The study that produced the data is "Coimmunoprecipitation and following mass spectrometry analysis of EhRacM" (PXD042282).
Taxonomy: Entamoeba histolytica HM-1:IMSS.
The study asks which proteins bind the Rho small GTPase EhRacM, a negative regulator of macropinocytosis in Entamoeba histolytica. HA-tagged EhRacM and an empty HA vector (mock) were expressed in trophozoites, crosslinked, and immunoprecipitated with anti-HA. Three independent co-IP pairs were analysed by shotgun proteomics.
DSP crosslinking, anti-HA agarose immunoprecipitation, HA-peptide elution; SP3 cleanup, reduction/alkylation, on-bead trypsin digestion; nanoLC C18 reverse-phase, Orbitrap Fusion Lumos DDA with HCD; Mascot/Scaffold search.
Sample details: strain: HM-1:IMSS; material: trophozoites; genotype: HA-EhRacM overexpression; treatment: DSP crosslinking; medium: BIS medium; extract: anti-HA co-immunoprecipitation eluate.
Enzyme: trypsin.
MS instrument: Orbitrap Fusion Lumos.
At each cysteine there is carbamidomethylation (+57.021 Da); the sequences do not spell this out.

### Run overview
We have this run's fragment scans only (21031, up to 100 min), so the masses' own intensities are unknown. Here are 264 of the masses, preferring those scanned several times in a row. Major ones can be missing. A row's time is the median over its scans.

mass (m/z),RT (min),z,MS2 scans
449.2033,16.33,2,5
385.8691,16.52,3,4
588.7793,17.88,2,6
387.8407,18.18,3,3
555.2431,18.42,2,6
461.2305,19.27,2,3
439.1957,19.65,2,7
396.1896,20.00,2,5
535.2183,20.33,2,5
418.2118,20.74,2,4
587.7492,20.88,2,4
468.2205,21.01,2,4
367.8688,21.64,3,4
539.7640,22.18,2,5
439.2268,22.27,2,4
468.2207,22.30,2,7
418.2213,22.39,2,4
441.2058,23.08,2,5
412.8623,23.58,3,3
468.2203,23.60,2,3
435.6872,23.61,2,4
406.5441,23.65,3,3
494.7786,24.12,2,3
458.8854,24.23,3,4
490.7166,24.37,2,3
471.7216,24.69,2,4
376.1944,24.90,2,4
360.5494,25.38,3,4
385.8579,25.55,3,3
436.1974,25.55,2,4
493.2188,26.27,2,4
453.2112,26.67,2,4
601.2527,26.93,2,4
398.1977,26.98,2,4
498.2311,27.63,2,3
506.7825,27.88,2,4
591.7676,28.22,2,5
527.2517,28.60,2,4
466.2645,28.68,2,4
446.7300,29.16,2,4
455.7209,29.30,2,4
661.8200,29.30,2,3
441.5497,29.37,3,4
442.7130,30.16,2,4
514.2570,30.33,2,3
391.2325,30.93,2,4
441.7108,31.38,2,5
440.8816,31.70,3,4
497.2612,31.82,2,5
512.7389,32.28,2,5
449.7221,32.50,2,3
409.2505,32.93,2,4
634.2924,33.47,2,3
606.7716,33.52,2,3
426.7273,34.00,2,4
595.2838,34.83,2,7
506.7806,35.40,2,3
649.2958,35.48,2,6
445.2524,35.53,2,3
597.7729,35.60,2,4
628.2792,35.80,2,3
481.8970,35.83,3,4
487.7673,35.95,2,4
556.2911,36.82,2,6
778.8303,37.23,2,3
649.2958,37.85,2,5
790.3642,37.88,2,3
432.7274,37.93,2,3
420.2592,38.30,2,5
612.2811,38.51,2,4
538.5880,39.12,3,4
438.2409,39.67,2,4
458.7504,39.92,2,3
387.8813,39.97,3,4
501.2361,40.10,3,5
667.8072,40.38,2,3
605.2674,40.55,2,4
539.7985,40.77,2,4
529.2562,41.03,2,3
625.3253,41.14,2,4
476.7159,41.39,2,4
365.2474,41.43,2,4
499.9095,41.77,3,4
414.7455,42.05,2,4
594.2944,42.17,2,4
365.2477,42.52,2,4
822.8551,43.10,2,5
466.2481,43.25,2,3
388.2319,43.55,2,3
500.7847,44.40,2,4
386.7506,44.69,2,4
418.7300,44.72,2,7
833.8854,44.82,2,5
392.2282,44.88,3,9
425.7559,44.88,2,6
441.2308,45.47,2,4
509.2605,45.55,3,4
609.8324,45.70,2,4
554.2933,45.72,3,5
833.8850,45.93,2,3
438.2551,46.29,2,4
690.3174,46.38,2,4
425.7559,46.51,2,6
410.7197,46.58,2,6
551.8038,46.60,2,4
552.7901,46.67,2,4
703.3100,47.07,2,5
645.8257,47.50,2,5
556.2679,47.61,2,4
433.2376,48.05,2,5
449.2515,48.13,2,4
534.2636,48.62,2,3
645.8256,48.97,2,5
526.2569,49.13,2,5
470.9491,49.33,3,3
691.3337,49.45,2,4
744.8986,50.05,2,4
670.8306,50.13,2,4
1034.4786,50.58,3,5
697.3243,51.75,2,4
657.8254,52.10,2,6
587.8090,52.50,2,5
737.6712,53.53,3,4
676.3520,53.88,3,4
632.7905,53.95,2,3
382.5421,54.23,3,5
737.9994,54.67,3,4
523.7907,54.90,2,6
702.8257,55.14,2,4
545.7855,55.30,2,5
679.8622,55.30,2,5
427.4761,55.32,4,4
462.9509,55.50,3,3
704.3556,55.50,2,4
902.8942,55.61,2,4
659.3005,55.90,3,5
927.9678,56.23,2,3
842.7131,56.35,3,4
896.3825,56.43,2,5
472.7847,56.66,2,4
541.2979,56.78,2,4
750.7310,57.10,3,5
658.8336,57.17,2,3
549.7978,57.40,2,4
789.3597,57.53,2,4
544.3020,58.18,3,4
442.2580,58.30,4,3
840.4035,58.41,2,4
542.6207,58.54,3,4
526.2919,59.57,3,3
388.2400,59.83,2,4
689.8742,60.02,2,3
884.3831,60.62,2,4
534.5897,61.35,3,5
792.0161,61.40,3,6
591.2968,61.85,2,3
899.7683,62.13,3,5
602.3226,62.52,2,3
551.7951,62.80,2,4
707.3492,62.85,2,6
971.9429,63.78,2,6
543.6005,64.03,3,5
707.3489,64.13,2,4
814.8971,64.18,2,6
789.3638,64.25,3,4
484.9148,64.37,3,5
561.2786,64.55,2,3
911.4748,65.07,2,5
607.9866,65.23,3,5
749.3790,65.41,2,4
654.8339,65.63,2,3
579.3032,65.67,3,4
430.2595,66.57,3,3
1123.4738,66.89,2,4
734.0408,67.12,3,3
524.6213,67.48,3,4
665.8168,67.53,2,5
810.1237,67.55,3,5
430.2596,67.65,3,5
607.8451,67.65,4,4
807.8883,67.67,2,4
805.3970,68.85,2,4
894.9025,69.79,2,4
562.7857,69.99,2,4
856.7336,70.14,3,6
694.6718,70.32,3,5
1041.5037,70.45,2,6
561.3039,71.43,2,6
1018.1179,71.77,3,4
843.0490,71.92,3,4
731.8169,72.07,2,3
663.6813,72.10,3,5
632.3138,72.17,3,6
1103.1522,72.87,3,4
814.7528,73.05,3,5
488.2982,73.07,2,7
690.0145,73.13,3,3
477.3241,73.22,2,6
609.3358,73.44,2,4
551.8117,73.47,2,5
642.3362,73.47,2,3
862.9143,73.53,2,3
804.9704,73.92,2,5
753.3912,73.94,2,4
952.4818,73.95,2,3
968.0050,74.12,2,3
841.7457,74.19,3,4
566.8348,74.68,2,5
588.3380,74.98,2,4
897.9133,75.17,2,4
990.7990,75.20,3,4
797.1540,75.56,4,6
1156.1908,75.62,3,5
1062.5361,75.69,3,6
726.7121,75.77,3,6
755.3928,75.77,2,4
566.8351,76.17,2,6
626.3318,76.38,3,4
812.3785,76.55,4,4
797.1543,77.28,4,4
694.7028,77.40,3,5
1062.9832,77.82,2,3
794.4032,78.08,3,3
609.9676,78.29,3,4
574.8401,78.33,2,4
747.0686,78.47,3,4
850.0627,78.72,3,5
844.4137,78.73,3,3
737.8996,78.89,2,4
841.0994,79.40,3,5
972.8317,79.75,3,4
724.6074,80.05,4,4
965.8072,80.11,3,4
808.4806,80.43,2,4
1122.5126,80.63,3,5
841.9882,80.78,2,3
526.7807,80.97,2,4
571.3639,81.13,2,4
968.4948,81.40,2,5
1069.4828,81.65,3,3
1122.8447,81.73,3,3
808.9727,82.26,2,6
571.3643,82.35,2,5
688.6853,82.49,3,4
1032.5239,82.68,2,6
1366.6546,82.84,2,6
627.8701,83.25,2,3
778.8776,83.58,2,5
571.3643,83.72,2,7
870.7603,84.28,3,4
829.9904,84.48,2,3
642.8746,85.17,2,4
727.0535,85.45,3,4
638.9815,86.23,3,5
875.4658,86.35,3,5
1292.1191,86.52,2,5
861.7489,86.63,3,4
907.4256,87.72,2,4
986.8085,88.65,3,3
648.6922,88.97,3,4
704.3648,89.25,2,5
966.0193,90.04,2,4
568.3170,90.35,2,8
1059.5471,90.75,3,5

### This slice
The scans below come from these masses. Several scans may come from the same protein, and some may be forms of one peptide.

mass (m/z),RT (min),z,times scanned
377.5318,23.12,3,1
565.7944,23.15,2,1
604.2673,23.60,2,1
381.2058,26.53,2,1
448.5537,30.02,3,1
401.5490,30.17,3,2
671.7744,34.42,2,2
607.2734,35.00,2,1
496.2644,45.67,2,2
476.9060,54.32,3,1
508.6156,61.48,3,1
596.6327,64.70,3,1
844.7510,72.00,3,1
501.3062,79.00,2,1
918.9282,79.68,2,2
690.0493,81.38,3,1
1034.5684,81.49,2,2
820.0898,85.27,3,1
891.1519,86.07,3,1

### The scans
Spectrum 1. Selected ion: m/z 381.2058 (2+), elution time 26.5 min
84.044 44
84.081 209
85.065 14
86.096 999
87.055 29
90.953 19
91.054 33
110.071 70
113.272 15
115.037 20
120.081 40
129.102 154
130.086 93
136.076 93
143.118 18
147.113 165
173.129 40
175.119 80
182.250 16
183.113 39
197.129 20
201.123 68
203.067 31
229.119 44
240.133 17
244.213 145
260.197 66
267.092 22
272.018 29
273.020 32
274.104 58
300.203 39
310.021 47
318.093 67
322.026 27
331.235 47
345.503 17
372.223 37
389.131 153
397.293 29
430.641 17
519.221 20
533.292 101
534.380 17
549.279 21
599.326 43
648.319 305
Sequences that fit:
* IDSDAIK, probability 98%
Source protein: Oxysterol binding protein, putative (EHI_074110, C4M300)
What each peak is: 86.096 -> Imm-L/I, 648.319 -> y6, 84.081 -> Imm-K-NH3, 147.113 -> y1, 129.102 -> y1-H2O, 389.131 -> int DSDA, 533.292 -> y5, 130.086 -> y1-NH3, 201.123 -> a2, 318.093 -> int DSD, 260.197 -> y2, 274.104 -> int SDA, 331.235 -> y3, 229.119 -> b2, 203.067 -> int DS

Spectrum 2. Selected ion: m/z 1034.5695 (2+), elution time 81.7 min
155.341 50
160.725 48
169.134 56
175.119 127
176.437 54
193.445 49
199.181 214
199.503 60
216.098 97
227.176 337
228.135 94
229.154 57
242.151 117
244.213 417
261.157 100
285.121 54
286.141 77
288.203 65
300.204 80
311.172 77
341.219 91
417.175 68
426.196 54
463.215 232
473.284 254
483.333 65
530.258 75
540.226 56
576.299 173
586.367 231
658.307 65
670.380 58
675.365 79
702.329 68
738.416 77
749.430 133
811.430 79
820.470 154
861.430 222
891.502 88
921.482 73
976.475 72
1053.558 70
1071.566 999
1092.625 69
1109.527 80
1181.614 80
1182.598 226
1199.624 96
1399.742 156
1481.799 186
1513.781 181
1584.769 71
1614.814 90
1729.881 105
Sequences that fit:
* LLINTNSLQPLGEVLSDNK, probability 99%
Source protein: protein-serine/threonine phosphatase (EHI_200730, C4M3X8)
What each peak is: 1071.566 -> y10, 227.176 -> b2, 463.215 -> y4, 1182.598 -> y11-NH3, 861.430 -> y8, 199.181 -> a2, 1513.781 -> y14, 576.299 -> y5, 1399.742 -> y13, 242.151 -> int LQ, 261.157 -> y2, 216.098 -> int NT, 1199.624 -> y11, 228.135 -> int IN, 341.219 -> int LIN, 1181.614 -> y11-H2O, 675.365 -> y6, 738.416 -> b7-H2O, 286.141 -> int GEV, 921.482 -> y17²⁺, 1053.558 -> y10-H2O, 417.175 -> int NTNS

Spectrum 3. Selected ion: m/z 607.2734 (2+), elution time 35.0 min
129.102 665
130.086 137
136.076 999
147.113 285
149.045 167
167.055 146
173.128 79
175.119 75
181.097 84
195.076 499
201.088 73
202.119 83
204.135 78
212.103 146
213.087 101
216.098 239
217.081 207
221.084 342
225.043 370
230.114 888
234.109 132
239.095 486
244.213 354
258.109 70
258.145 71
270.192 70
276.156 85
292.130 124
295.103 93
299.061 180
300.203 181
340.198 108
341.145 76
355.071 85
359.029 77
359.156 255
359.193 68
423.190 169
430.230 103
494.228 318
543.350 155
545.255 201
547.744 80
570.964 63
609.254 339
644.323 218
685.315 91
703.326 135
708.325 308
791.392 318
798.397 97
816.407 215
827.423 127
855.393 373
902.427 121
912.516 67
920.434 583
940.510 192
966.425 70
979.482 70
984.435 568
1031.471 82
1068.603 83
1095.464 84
Sequences that fit:
* TQEFVDAM[Oxidation]EK, probability 99%
Source protein: Oxysterol binding protein, putative (EHI_074110, C4M300)
What each peak is: 230.114 -> b2, 129.102 -> y1-H2O, 920.434 -> y8-CH4SO, 984.435 -> y8, 855.393 -> y7, 609.254 -> y5, 791.392 -> y7-CH4SO, 494.228 -> y4, 708.325 -> y6, 147.113 -> y1, 359.156 -> b3, 644.323 -> y6-CH4SO, 545.255 -> y5-CH4SO, 423.190 -> y3, 212.103 -> b2-H2O, 130.086 -> y1-NH3, 430.230 -> y4-CH4SO, 213.087 -> b2-NH3, 276.156 -> y2, 1095.464 -> y9-NH3, 202.119 -> a2, 547.744 -> y9-H2O²⁺, 341.145 -> b3-H2O, 258.145 -> y2-H2O, 966.425 -> y8-H2O, 359.193 -> y3-CH4SO

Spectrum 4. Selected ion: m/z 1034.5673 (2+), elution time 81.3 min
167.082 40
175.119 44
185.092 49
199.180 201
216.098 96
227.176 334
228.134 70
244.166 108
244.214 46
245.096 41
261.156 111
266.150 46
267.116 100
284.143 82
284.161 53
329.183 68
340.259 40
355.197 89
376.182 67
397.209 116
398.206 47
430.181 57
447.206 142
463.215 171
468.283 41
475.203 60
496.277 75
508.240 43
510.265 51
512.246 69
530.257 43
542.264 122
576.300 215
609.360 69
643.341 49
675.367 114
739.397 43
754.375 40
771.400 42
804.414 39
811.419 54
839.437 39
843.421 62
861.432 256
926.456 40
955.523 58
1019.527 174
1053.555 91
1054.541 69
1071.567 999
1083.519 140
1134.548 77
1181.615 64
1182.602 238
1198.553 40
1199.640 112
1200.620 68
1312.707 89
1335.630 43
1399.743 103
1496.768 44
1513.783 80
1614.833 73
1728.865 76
The same precursor as scan 2 and at about the same time. Shared peaks include that scan's y2, y4, y5, y6, y8, y10, y13 and y14.
Sequences that fit:
* LLINTNSLQPLGEVLSDNK, probability 99%
Source protein: protein-serine/threonine phosphatase (EHI_200730, C4M3X8)
What each peak is: 1071.567 -> y10, 227.176 -> b2, 861.432 -> y8, 1182.602 -> y11-NH3, 576.300 -> y5, 199.180 -> a2, 463.215 -> y4, 397.209 -> int PLGE, 675.367 -> y6, 261.156 -> y2, 1399.743 -> y13, 216.098 -> int NT, 1053.555 -> y10-H2O, 1312.707 -> y12, 1513.783 -> y14, 1728.865 -> y16, 496.277 -> int PLGEV, 1614.833 -> y15, 228.134 -> int IN, 1054.541 -> y10-NH3, 609.360 -> int PLGEVL, 329.183 -> int INT, 376.182 -> y3, 1181.615 -> y11-H2O, 843.421 -> y8-H2O, 1496.768 -> y14-NH3, 739.397 -> b7-NH3, 340.259 -> b3, 804.414 -> y7

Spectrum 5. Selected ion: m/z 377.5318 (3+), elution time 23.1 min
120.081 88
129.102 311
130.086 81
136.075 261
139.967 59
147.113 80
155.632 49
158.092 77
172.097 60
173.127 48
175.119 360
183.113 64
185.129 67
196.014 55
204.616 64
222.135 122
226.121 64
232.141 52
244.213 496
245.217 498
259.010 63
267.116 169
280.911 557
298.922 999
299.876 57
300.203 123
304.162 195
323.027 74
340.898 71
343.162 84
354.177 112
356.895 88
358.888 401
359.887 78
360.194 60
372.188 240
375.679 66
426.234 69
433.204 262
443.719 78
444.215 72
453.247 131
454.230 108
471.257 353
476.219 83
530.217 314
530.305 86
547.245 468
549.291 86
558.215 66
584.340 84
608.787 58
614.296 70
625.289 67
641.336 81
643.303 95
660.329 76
Sequences that fit:
* KNEVLNEER, probability 99%
Source protein: Oxysterol binding protein, putative (EHI_074110, C4M300)
What each peak is: 547.245 -> y4, 175.119 -> y1, 471.257 -> b4, 530.217 -> y4-NH3, 433.204 -> y3, 372.188 -> b3, 304.162 -> y2, 453.247 -> b4-H2O, 354.177 -> b3-H2O, 454.230 -> b4-NH3, 643.303 -> y5-NH3, 584.340 -> b5, 343.162 -> int NEV, 158.092 -> y1-NH3, 660.329 -> y5, 226.121 -> b2-NH3

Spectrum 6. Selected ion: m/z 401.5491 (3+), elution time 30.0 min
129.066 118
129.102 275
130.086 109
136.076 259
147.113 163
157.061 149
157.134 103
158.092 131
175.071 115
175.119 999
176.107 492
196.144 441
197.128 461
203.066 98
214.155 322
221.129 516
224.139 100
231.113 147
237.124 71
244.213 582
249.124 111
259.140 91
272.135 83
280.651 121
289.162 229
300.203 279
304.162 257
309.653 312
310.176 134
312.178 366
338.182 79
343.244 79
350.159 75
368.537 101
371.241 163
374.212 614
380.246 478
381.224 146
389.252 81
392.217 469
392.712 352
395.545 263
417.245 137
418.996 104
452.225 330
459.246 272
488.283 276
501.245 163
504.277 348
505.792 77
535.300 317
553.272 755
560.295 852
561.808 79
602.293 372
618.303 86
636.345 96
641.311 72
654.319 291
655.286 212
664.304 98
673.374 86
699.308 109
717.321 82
Sequences that fit:
* QLRPGM[Oxidation]SLER, probability 90%
Source protein: Oxysterol binding protein, putative (EHI_074110, C4M300)
What each peak is: 175.119 -> y1, 380.246 -> b3-H2O, 504.277 -> y4, 214.155 -> a2, 535.300 -> b5-NH3, 395.545 -> precursor-H2O³⁺, 304.162 -> y2, 381.224 -> b3-NH3, 417.245 -> y3, 158.092 -> y1-NH3, 224.139 -> b2-H2O
Probably co-isolated: FTTYGGR/2 at m/z 401.20, with 249.124 -> b2, 289.162 -> y3, 452.225 -> y4, 553.272 -> y5, 654.319 -> y6

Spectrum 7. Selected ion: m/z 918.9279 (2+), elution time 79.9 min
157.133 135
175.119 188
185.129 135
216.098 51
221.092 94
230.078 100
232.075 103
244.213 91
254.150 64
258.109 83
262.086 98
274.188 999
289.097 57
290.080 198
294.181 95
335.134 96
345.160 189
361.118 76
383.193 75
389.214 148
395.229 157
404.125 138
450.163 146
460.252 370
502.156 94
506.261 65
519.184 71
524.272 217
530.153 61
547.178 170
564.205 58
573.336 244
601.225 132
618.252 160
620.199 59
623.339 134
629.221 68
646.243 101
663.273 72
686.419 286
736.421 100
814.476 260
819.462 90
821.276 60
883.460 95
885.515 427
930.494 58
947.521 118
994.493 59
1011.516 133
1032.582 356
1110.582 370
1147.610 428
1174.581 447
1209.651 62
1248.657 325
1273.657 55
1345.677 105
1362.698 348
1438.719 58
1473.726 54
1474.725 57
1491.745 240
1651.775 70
Sequences that fit:
* YGNDNVYQM[Oxidation]IVETFK, probability 99%
Source protein: protein-serine/threonine phosphatase (EHI_200730, C4M3X8)
What each peak is: 1174.581 -> y9, 1110.582 -> y9-CH4SO, 524.272 -> y4, 547.178 -> b5-NH3, 395.229 -> y3, 450.163 -> b4, 623.339 -> y5, 1011.516 -> y8, 947.521 -> y8-CH4SO, 646.243 -> b6-NH3, 736.421 -> y6, 335.134 -> b3, 883.460 -> y7, 294.181 -> y2, 221.092 -> b2, 819.462 -> y7-CH4SO, 663.273 -> b6, 506.261 -> y8²⁺, 1209.651 -> y10-CH4SO, 994.493 -> y8-NH3, 1438.719 -> y12-CH4SO, 564.205 -> b5, 1273.657 -> y10
Probably co-isolated: IACENTDFAQLIADVR/2 at m/z 918.45, with 175.119 -> y1, 185.129 -> b2, 274.188 -> y2, 345.160 -> b3, 389.214 -> y3, 460.252 -> y4, 573.336 -> y5, 686.419 -> y6, 814.476 -> y7, 885.515 -> y8, 1032.582 -> y9, 1147.610 -> y10, 1248.657 -> y11, 1362.698 -> y12, 1491.745 -> y13, 1651.775 -> y14

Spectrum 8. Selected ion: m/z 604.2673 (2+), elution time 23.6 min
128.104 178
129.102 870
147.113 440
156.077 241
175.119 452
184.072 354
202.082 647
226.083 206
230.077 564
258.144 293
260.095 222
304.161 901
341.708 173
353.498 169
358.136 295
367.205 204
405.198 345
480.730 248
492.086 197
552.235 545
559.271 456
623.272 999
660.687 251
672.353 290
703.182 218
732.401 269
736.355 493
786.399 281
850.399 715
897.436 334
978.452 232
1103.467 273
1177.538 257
Sequences that fit:
* NDQNLAM[Oxidation]EEK, probability 99%
Source protein: Oxysterol binding protein, putative (EHI_074110, C4M300)
What each peak is: 623.272 -> y5, 129.102 -> y1-H2O, 850.399 -> y7, 202.082 -> a2, 230.077 -> b2, 552.235 -> y4, 736.355 -> y6, 559.271 -> y5-CH4SO, 147.113 -> y1, 405.198 -> y3, 358.136 -> b3, 258.144 -> y2-H2O, 672.353 -> y6-CH4SO, 786.399 -> y7-CH4SO, 480.730 -> y8-H2O²⁺, 978.452 -> y8

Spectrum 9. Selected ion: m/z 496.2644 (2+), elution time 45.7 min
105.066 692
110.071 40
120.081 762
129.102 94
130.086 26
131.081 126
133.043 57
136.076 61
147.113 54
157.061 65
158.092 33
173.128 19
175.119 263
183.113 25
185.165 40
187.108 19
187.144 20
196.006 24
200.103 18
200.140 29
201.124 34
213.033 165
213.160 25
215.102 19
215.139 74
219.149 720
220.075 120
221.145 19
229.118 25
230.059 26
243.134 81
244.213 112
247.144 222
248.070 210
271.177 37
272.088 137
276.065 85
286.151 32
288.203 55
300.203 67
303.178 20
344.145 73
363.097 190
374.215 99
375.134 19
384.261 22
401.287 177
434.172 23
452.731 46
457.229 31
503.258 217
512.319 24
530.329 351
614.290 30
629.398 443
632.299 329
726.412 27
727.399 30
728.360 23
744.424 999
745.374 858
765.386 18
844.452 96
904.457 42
Sequences that fit:
* FVLEEAQR, probability 99%
Source protein: Oxysterol binding protein, putative (EHI_074110, C4M300)
What each peak is: 120.081 -> Imm-F, 219.149 -> a2, 632.299 -> y5, 175.119 -> y1, 247.144 -> b2, 503.258 -> y4, 374.215 -> y3, 844.452 -> y7, 243.134 -> int LE, 215.139 -> int LE-CO, 185.165 -> int VL-CO, 158.092 -> y1-NH3, 286.151 -> y2-NH3, 614.290 -> y5-H2O, 213.160 -> int VL, 728.360 -> y6-NH3, 303.178 -> y2, 200.103 -> int AQ

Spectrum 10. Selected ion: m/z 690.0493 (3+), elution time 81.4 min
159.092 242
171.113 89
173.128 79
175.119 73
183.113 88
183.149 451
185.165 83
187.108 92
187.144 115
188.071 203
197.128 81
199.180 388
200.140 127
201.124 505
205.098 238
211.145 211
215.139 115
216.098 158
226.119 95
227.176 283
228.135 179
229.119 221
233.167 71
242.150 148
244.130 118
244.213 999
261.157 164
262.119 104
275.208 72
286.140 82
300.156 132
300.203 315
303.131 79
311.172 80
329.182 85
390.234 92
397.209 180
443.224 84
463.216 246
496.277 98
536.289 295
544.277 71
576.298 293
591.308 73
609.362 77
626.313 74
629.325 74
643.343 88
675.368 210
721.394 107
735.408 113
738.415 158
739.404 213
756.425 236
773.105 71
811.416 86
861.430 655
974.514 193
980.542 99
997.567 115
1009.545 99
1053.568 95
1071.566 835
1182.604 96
Same neutral mass as scan 2, in a different charge state and at about the same time. Shared peaks include that scan's b2, y2, y4, y5, y6, y8 and y10.
Sequences that fit:
* LLINTNSLQPLGEVLSDNK, probability 99%
Source protein: protein-serine/threonine phosphatase (EHI_200730, C4M3X8)
What each peak is: 1071.566 -> y10, 861.430 -> y8, 201.124 -> int SL, 183.149 -> int PL-CO, 199.180 -> a2, 536.289 -> y10²⁺, 576.298 -> y5, 227.176 -> b2, 463.216 -> y4, 756.425 -> b7, 229.119 -> int EV, 739.404 -> b7-NH3, 211.145 -> int PL, 675.368 -> y6, 974.514 -> y9, 397.209 -> int PLGE, 228.135 -> int IN, 261.157 -> y2, 216.098 -> int NT, 738.415 -> b7-H2O, 242.150 -> int LQ, 300.156 -> int LGE, 200.140 -> int IN-CO, 244.130 -> y2-NH3, 997.567 -> b9, 980.542 -> b9-NH3, 496.277 -> int PLGEV, 1182.604 -> y11-NH3, 226.119 -> int QP, 1053.568 -> y10-H2O, 171.113 -> int LG, 183.113 -> int SL-H2O, 329.182 -> y6-H2O²⁺, 443.224 -> int INTN, 286.140 -> int GEV, 173.128 -> int SL-CO, 303.131 -> int TNS, 609.362 -> int PLGEVL, 591.308 -> y11-H2O²⁺

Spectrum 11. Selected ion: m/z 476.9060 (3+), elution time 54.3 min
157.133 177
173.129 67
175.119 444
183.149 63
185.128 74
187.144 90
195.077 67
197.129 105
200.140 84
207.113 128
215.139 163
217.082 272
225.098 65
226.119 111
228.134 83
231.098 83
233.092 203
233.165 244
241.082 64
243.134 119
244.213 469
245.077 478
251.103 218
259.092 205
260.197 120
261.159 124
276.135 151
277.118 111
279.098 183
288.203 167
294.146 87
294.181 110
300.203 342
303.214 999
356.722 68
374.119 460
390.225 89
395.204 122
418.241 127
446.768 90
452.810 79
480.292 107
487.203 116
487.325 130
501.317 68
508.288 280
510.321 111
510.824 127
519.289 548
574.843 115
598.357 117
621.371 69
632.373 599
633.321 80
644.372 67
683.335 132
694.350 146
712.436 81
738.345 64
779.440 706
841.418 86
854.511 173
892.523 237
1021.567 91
Sequences that fit:
* YDEELFITDKR, probability 99%
Source protein: Oxysterol binding protein, putative (EHI_074110, C4M300)
What each peak is: 303.214 -> y2, 779.440 -> y6, 632.373 -> y5, 519.289 -> y4, 374.119 -> int DEE, 175.119 -> y1, 892.523 -> y7, 251.103 -> a2, 279.098 -> b2, 418.241 -> y3, 487.203 -> int DEEL, 1021.567 -> y8, 446.768 -> y7²⁺, 390.225 -> y6²⁺, 633.321 -> y10²⁺

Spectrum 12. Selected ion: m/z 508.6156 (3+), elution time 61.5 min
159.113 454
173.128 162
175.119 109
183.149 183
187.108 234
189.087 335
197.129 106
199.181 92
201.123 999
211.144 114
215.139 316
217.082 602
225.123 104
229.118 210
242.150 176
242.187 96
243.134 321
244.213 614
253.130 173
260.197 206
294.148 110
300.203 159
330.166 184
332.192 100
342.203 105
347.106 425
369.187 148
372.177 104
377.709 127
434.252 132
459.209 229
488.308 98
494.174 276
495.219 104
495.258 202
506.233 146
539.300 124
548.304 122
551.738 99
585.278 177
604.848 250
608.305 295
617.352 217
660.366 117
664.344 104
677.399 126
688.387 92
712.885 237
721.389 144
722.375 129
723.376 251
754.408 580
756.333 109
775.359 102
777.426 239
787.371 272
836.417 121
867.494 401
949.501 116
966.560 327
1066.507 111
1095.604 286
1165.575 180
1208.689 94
Sequences that fit:
* VSELEVIHEEVIK, probability 99%
Source protein: protein-serine/threonine phosphatase (EHI_200730, C4M3X8)
What each peak is: 754.408 -> y6, 159.113 -> a2, 867.494 -> y7, 966.560 -> y8, 1095.604 -> y9, 604.848 -> y10²⁺, 712.885 -> y12²⁺, 187.108 -> b2, 459.209 -> int SELE, 617.352 -> y5, 260.197 -> y2, 330.166 -> int SEL, 1165.575 -> b10, 434.252 -> y7²⁺, 377.709 -> y6²⁺, 539.300 -> y9-H2O²⁺, 548.304 -> y9²⁺, 660.366 -> y11-H2O²⁺, 342.203 -> int LEV, 372.177 -> int ELE, 495.219 -> int HEEV, 488.308 -> y4, 242.187 -> y2-H2O, 1208.689 -> y10

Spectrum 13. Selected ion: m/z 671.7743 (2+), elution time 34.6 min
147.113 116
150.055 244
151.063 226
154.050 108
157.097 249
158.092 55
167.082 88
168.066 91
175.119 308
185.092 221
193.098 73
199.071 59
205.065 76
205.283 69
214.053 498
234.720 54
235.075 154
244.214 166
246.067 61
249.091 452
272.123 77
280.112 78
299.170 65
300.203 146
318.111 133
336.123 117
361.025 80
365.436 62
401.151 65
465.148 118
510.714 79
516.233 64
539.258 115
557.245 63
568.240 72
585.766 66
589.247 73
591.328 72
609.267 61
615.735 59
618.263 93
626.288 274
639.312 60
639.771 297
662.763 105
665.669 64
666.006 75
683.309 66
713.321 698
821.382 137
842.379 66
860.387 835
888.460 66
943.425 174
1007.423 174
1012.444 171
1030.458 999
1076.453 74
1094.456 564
Sequences that fit:
* TM[Oxidation]SM[Oxidation]FSSSNYR, probability 99%
Source protein: Oxysterol binding protein, putative (EHI_074110, C4M300)
What each peak is: 1030.458 -> y9-CH4SO, 860.387 -> y7, 713.321 -> y6, 1094.456 -> y9, 249.091 -> b2, 175.119 -> y1, 639.771 -> precursor-CH4SO²⁺, 626.288 -> y5, 185.092 -> b2-CH4SO, 943.425 -> y8-CH4SO, 1007.423 -> y8, 235.075 -> int M[Oxidation]S, 318.111 -> b3-H2O, 465.148 -> b4-H2O, 336.123 -> b3, 539.258 -> y4, 662.763 -> precursor-H2O²⁺, 272.123 -> b3-CH4SO, 1076.453 -> y9-H2O, 842.379 -> y7-H2O, 609.267 -> y5-NH3, 158.092 -> y1-NH3

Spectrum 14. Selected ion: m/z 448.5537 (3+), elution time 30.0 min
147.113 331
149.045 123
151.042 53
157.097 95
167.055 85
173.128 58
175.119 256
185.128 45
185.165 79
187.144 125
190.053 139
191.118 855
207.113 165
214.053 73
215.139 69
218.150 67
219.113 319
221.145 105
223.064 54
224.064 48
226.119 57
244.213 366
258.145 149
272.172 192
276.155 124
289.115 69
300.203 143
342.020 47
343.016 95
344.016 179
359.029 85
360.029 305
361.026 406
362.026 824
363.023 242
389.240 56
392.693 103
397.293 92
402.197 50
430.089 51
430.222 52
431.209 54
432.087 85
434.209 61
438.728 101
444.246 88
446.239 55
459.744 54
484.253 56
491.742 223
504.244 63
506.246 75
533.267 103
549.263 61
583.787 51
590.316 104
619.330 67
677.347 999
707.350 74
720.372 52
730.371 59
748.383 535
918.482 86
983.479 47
Sequences that fit:
* ITM[Oxidation]PTHVM[Oxidation]EPR, probability 90%
Source protein: Oxysterol binding protein, putative (EHI_074110, C4M300)
What each peak is: 175.119 -> y1, 491.742 -> y8²⁺, 272.172 -> y2, 187.144 -> a2, 392.693 -> y6²⁺, 918.482 -> y8-CH4SO, 215.139 -> b2, 434.209 -> y7-H2O²⁺, 484.253 -> y4-CH4SO, 459.744 -> y8-CH4SO²⁺
Probably co-isolated: FASSNLEK/2 at m/z 448.23, with 147.113 -> y1, 219.113 -> b2, 276.155 -> y2, 389.240 -> y3, 590.316 -> y5, 677.347 -> y6, 748.383 -> y7

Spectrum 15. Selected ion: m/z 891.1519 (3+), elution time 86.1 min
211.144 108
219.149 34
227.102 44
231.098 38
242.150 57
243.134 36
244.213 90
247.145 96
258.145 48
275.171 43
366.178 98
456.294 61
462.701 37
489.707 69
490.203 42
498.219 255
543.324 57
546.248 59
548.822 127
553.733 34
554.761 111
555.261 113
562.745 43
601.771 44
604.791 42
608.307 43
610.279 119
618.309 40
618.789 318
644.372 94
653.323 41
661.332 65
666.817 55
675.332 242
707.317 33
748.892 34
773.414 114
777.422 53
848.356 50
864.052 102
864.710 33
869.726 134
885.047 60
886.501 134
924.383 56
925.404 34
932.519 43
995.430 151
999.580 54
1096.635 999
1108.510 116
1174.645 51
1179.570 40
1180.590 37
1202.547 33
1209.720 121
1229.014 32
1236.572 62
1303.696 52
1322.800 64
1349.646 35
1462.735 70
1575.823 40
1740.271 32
Sequences that fit:
* NSSNHQQQAIQLLLPLIETSPIAR, probability 90%
Source protein: Tetratricopeptide repeat-containing protein (EHI_118850, C4LYN3)
What each peak is: 1096.635 -> y10, 618.789 -> b11²⁺, 498.219 -> b9²⁺, 675.332 -> b12²⁺, 995.430 -> b9, 886.501 -> y8, 548.822 -> y10²⁺, 1209.720 -> y11, 610.279 -> b11-NH3²⁺, 1108.510 -> b10, 773.414 -> y7, 555.261 -> b10²⁺+i, 554.761 -> b10²⁺, 211.144 -> int LP, 644.372 -> y6, 1462.735 -> b13, 489.707 -> b9-NH3²⁺, 1322.800 -> y12, 1236.572 -> b11, 456.294 -> y4, 546.248 -> b10-NH3²⁺, 242.150 -> int IQ, 543.324 -> y5, 924.383 -> b8, 666.817 -> b12-NH3²⁺, 999.580 -> y9, 1575.823 -> b14, 231.098 -> int ET, 462.701 -> b8²⁺, 243.134 -> int IE, 1349.646 -> b12

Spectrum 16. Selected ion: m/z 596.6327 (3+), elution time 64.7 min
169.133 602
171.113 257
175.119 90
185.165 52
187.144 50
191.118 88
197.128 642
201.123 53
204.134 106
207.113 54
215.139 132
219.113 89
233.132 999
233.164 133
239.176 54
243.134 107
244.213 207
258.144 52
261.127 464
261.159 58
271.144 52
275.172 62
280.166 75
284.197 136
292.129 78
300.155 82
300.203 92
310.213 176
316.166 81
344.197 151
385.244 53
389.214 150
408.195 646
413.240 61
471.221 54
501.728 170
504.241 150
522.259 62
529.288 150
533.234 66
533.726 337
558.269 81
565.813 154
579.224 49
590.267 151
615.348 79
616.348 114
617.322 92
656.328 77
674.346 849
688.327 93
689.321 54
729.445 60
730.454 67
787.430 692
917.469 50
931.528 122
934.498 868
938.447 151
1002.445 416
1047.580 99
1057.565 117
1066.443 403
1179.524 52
Sequences that fit:
* IGLEPVLPSEFHM[Oxidation]M[Oxidation]R, probability 90%
Source protein: Tetratricopeptide repeat-containing protein (EHI_118850, C4LYN3)
What each peak is: 1002.445 -> y8-CH4SO, 1066.443 -> y8, 533.726 -> y8²⁺, 171.113 -> b2, 501.728 -> y8-CH4SO²⁺, 590.267 -> y9²⁺, 284.197 -> b3, 688.327 -> y11²⁺, 175.119 -> y1, 558.269 -> y9-CH4SO²⁺, 656.328 -> y11-CH4SO²⁺, 413.240 -> b4, 689.321 -> y5-CH4SO, 385.244 -> a4, 1179.524 -> y9

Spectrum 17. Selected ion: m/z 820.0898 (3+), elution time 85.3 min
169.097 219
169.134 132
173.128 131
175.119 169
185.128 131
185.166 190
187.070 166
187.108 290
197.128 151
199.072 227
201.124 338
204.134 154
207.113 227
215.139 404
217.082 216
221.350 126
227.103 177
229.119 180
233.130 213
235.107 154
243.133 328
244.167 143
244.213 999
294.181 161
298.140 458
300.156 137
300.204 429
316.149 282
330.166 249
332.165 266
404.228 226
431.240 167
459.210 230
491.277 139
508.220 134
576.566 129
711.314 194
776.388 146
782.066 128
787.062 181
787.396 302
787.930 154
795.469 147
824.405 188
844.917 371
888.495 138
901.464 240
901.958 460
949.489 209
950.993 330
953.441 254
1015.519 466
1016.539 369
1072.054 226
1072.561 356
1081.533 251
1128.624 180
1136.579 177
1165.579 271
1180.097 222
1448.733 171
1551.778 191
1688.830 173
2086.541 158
Relative to scan 12, the neutral mass is about 934.42 Da heavier. Shared peaks include that scan's b2 and b10. Shifted by that mass, divided by the ion's charge: that scan's y5 to 1551.778 (y12 here), y6 to 1688.830 (y13 here), y6²⁺ to 844.917 (y13²⁺ here), y7²⁺ to 901.464 (y14²⁺ here), y9²⁺ to 1015.519 (y16²⁺ here).
Sequences that fit:
* VSELEVIHEEVIKEICEQFK, probability 99%
Source protein: protein-serine/threonine phosphatase (EHI_200730, C4M3X8)
What each peak is: 1015.519 -> y16²⁺, 901.958 -> y14²⁺+i, 298.140 -> b3-H2O, 844.917 -> y13²⁺, 1072.561 -> y17²⁺+i, 950.993 -> y15²⁺, 787.396 -> y19³⁺+i, 187.108 -> b2, 316.149 -> b3, 1165.579 -> b10, 953.441 -> y7, 1081.533 -> y8, 330.166 -> int SEL, 901.464 -> y14²⁺, 459.210 -> int SELE, 1072.054 -> y17²⁺, 404.228 -> y3-H2O, 1180.097 -> y19²⁺, 169.097 -> b2-H2O, 711.314 -> y5, 1551.778 -> y12, 824.405 -> y6, 787.062 -> y19³⁺, 1136.579 -> y18²⁺, 1688.830 -> y13, 294.181 -> y2, 776.388 -> y12²⁺

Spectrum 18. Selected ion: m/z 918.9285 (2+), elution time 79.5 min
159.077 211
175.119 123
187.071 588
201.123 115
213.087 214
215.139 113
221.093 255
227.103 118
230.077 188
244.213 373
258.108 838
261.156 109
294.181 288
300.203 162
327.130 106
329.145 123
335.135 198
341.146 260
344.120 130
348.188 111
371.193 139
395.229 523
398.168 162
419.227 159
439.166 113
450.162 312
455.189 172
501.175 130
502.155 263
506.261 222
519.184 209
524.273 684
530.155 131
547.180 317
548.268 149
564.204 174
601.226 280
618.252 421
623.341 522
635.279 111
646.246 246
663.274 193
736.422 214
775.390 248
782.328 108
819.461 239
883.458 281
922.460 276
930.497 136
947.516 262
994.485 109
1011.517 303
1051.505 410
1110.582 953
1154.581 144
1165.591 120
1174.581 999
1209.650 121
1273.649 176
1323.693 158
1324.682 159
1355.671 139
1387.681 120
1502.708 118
Same precursor as scan 7 and at about the same time. The peaks in common include scan 7's y4, y5, y6, y7, y8, y8²⁺, y9 and y10.
Sequences that fit:
* YGNDNVYQM[Oxidation]IVETFK, probability 99%
Source protein: protein-serine/threonine phosphatase (EHI_200730, C4M3X8)
What each peak is: 1174.581 -> y9, 1110.582 -> y9-CH4SO, 524.273 -> y4, 395.229 -> y3, 623.341 -> y5, 547.180 -> b5-NH3, 450.162 -> b4, 1011.517 -> y8, 294.181 -> y2, 883.458 -> y7, 947.516 -> y8-CH4SO, 221.093 -> b2, 646.246 -> b6-NH3, 819.461 -> y7-CH4SO, 506.261 -> y8²⁺, 736.422 -> y6, 335.135 -> b3, 663.274 -> b6, 1273.649 -> y10, 564.204 -> b5, 1323.693 -> y11-CH4SO, 344.120 -> int NDN, 329.145 -> int DNV, 1209.650 -> y10-CH4SO, 1387.681 -> y11, 1502.708 -> y12, 439.166 -> int YQM[Oxidation], 635.279 -> a6, 994.485 -> y8-NH3

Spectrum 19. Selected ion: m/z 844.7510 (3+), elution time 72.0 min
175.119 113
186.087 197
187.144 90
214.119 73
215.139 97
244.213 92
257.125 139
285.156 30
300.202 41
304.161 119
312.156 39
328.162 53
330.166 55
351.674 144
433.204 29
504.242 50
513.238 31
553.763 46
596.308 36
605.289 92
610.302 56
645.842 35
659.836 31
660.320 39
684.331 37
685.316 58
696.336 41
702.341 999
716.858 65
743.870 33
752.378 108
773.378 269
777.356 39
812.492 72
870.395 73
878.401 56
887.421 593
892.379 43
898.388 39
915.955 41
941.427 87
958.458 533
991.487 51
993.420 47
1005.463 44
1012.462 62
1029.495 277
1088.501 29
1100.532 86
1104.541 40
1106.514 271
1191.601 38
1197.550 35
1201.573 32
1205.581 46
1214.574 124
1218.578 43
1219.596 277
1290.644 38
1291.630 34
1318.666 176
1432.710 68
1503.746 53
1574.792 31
Sequences that fit:
* LTDYFTHLDLVNAAANAPTAEER, probability 98%
Source protein: Oxysterol binding protein, putative (EHI_074110, C4M300)
What each peak is: 702.341 -> y6, 887.421 -> y8, 958.458 -> y9, 1029.495 -> y10, 1219.596 -> b10, 1106.514 -> b9, 773.378 -> y7, 186.087 -> int NA, 1318.666 -> b11, 351.674 -> y6²⁺, 257.125 -> int NAA, 1214.574 -> y12, 304.161 -> y2, 175.119 -> y1, 752.378 -> b13²⁺, 215.139 -> b2, 605.289 -> y5, 187.144 -> a2, 941.427 -> y9-NH3, 1100.532 -> y11, 214.119 -> int VN, 870.395 -> y8-NH3, 1432.710 -> b12, 716.858 -> b12²⁺, 1012.462 -> y10-NH3, 685.316 -> y6-NH3, 610.302 -> b10²⁺, 878.401 -> b7, 330.166 -> b3, 328.162 -> int NAAA, 1503.746 -> b13, 991.487 -> b8, 504.242 -> y4, 553.763 -> b9²⁺, 915.955 -> b17²⁺, 312.156 -> b3-H2O, 1191.601 -> a10, 684.331 -> y6-H2O, 1197.550 -> y12-NH3, 743.870 -> b13-NH3²⁺, 1574.792 -> b14, 659.836 -> b11²⁺, 285.156 -> int VNA, 1088.501 -> b9-H2O, 433.204 -> y3

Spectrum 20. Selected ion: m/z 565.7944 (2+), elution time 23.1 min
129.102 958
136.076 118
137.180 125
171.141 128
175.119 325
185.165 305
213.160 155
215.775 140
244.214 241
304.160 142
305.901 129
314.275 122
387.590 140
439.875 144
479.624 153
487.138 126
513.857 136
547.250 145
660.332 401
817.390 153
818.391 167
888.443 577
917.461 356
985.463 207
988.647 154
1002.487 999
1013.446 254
Same neutral mass as scan 5, in a different charge state and at about the same time. Recurring here: scan 5's y1, y2, y4 and y5.
Sequences that fit:
* KNEVLNEER, probability 99%
Source protein: Oxysterol binding protein, putative (EHI_074110, C4M300)
What each peak is: 1002.487 -> y8, 888.443 -> y7, 660.332 -> y5, 175.119 -> y1, 985.463 -> y8-NH3, 547.250 -> y4, 304.160 -> y2

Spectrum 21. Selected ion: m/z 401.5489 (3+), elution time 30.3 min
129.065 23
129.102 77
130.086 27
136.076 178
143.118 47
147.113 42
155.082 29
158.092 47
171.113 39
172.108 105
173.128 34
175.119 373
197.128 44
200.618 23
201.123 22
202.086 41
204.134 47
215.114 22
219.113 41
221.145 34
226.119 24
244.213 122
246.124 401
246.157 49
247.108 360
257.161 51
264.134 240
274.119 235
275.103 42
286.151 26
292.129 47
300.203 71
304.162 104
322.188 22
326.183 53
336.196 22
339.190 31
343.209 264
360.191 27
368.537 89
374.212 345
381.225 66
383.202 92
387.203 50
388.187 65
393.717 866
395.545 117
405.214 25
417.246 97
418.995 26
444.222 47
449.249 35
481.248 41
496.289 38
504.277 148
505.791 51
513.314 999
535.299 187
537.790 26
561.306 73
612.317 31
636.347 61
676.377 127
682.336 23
The same precursor as scan 6 and at about the same time. The peaks in common include that scan's y1, y2, y3 and y4.
Sequences that fit:
* QLRPGM[Oxidation]SLER, probability 99%
Source protein: Oxysterol binding protein, putative (EHI_074110, C4M300)
What each peak is: 175.119 -> y1, 535.299 -> b5-NH3, 504.277 -> y4, 395.545 -> precursor-H2O³⁺, 304.162 -> y2, 417.246 -> y3, 381.225 -> b3-NH3, 505.791 -> y9-CH4SO²⁺, 158.092 -> y1-NH3, 481.248 -> y8²⁺, 449.249 -> y8-CH4SO²⁺, 286.151 -> y2-H2O, 537.790 -> y9²⁺, 682.336 -> b6-NH3

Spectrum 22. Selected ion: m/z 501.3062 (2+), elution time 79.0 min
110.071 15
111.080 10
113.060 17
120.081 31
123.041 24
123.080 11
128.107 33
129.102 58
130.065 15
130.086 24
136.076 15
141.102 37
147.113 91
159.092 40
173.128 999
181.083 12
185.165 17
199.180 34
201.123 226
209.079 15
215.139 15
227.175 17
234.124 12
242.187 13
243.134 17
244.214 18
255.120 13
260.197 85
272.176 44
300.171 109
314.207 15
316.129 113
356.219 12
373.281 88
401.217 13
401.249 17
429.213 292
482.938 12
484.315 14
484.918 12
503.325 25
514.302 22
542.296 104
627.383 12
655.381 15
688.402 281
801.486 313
Sequences that fit:
* SIIWEILK, probability 90%
* SIIWELLK, probability 5%
Source protein: Oxysterol binding protein, putative (EHI_074110, C4M300)
What each peak is for the leading candidate: 173.128 -> a2, 801.486 -> y6, 429.213 -> int IWE, 688.402 -> y5, 201.123 -> b2, 316.129 -> int WE, 300.171 -> int IW, 542.296 -> int IIWE, 147.113 -> y1, 373.281 -> y3, 260.197 -> y2, 129.102 -> y1-H2O, 272.176 -> int IW-CO, 159.092 -> Imm-W, 199.180 -> int II-CO, 130.086 -> y1-NH3, 401.249 -> y6²⁺, 227.175 -> int II, 243.134 -> int EI, 314.207 -> b3, 215.139 -> int EI-CO, 484.315 -> y4-H2O, 242.187 -> y2-H2O, 356.219 -> int EIL

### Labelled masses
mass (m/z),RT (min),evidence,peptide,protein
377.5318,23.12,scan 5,KNEVLNEER,"Oxysterol binding protein, putative (C4M300)"
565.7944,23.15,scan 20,KNEVLNEER,"Oxysterol binding protein, putative (C4M300)"
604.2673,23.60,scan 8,NDQNLAM[Oxidation]EEK,"Oxysterol binding protein, putative (C4M300)"
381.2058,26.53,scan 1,IDSDAIK,"Oxysterol binding protein, putative (C4M300)"
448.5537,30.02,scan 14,ITM[Oxidation]PTHVM[Oxidation]EPR,"Oxysterol binding protein, putative (C4M300)"
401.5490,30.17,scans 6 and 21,QLRPGM[Oxidation]SLER,"Oxysterol binding protein, putative (C4M300)"
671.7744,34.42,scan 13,TM[Oxidation]SM[Oxidation]FSSSNYR,"Oxysterol binding protein, putative (C4M300)"
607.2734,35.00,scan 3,TQEFVDAM[Oxidation]EK,"Oxysterol binding protein, putative (C4M300)"
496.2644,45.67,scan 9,FVLEEAQR,"Oxysterol binding protein, putative (C4M300)"
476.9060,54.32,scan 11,YDEELFITDKR,"Oxysterol binding protein, putative (C4M300)"
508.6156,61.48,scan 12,VSELEVIHEEVIK,protein-serine/threonine phosphatase (C4M3X8)
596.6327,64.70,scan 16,IGLEPVLPSEFHM[Oxidation]M[Oxidation]R,Tetratricopeptide repeat-containing protein (C4LYN3)
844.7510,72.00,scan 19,LTDYFTHLDLVNAAANAPTAEER,"Oxysterol binding protein, putative (C4M300)"
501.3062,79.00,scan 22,SIIWEILK,"Oxysterol binding protein, putative (C4M300)"
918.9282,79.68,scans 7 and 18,YGNDNVYQM[Oxidation]IVETFK,protein-serine/threonine phosphatase (C4M3X8)
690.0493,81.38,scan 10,LLINTNSLQPLGEVLSDNK,protein-serine/threonine phosphatase (C4M3X8)
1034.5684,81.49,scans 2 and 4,LLINTNSLQPLGEVLSDNK,protein-serine/threonine phosphatase (C4M3X8)
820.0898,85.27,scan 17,VSELEVIHEEVIKEICEQFK,protein-serine/threonine phosphatase (C4M3X8)
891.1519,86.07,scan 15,NSSNHQQQAIQLLLPLIETSPIAR,Tetratricopeptide repeat-containing protein (C4LYN3)

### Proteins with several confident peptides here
- Scans 1, 3, 5, 6, 8, 9, 11, 13, 14, 19, 20, 21 and 22: 11 peptides of Oxysterol binding protein, putative (EHI_074110, C4M300). These scans cover residues 7-13, 27-36, 41-69, 75-97, 243-253, 274-284, 331-348 and 405-413 of its 490 residues.
- Scans 2, 4, 7, 10, 12, 17 and 18: 4 peptides of protein-serine/threonine phosphatase (EHI_200730, C4M3X8). These scans cover residues 15-34, 135-149 and 243-261 of its 324 residues.
- Scans 15 and 16: 2 peptides of Tetratricopeptide repeat-containing protein (EHI_118850, C4LYN3). These scans cover residues 214-237 and 437-451 of its 559 residues.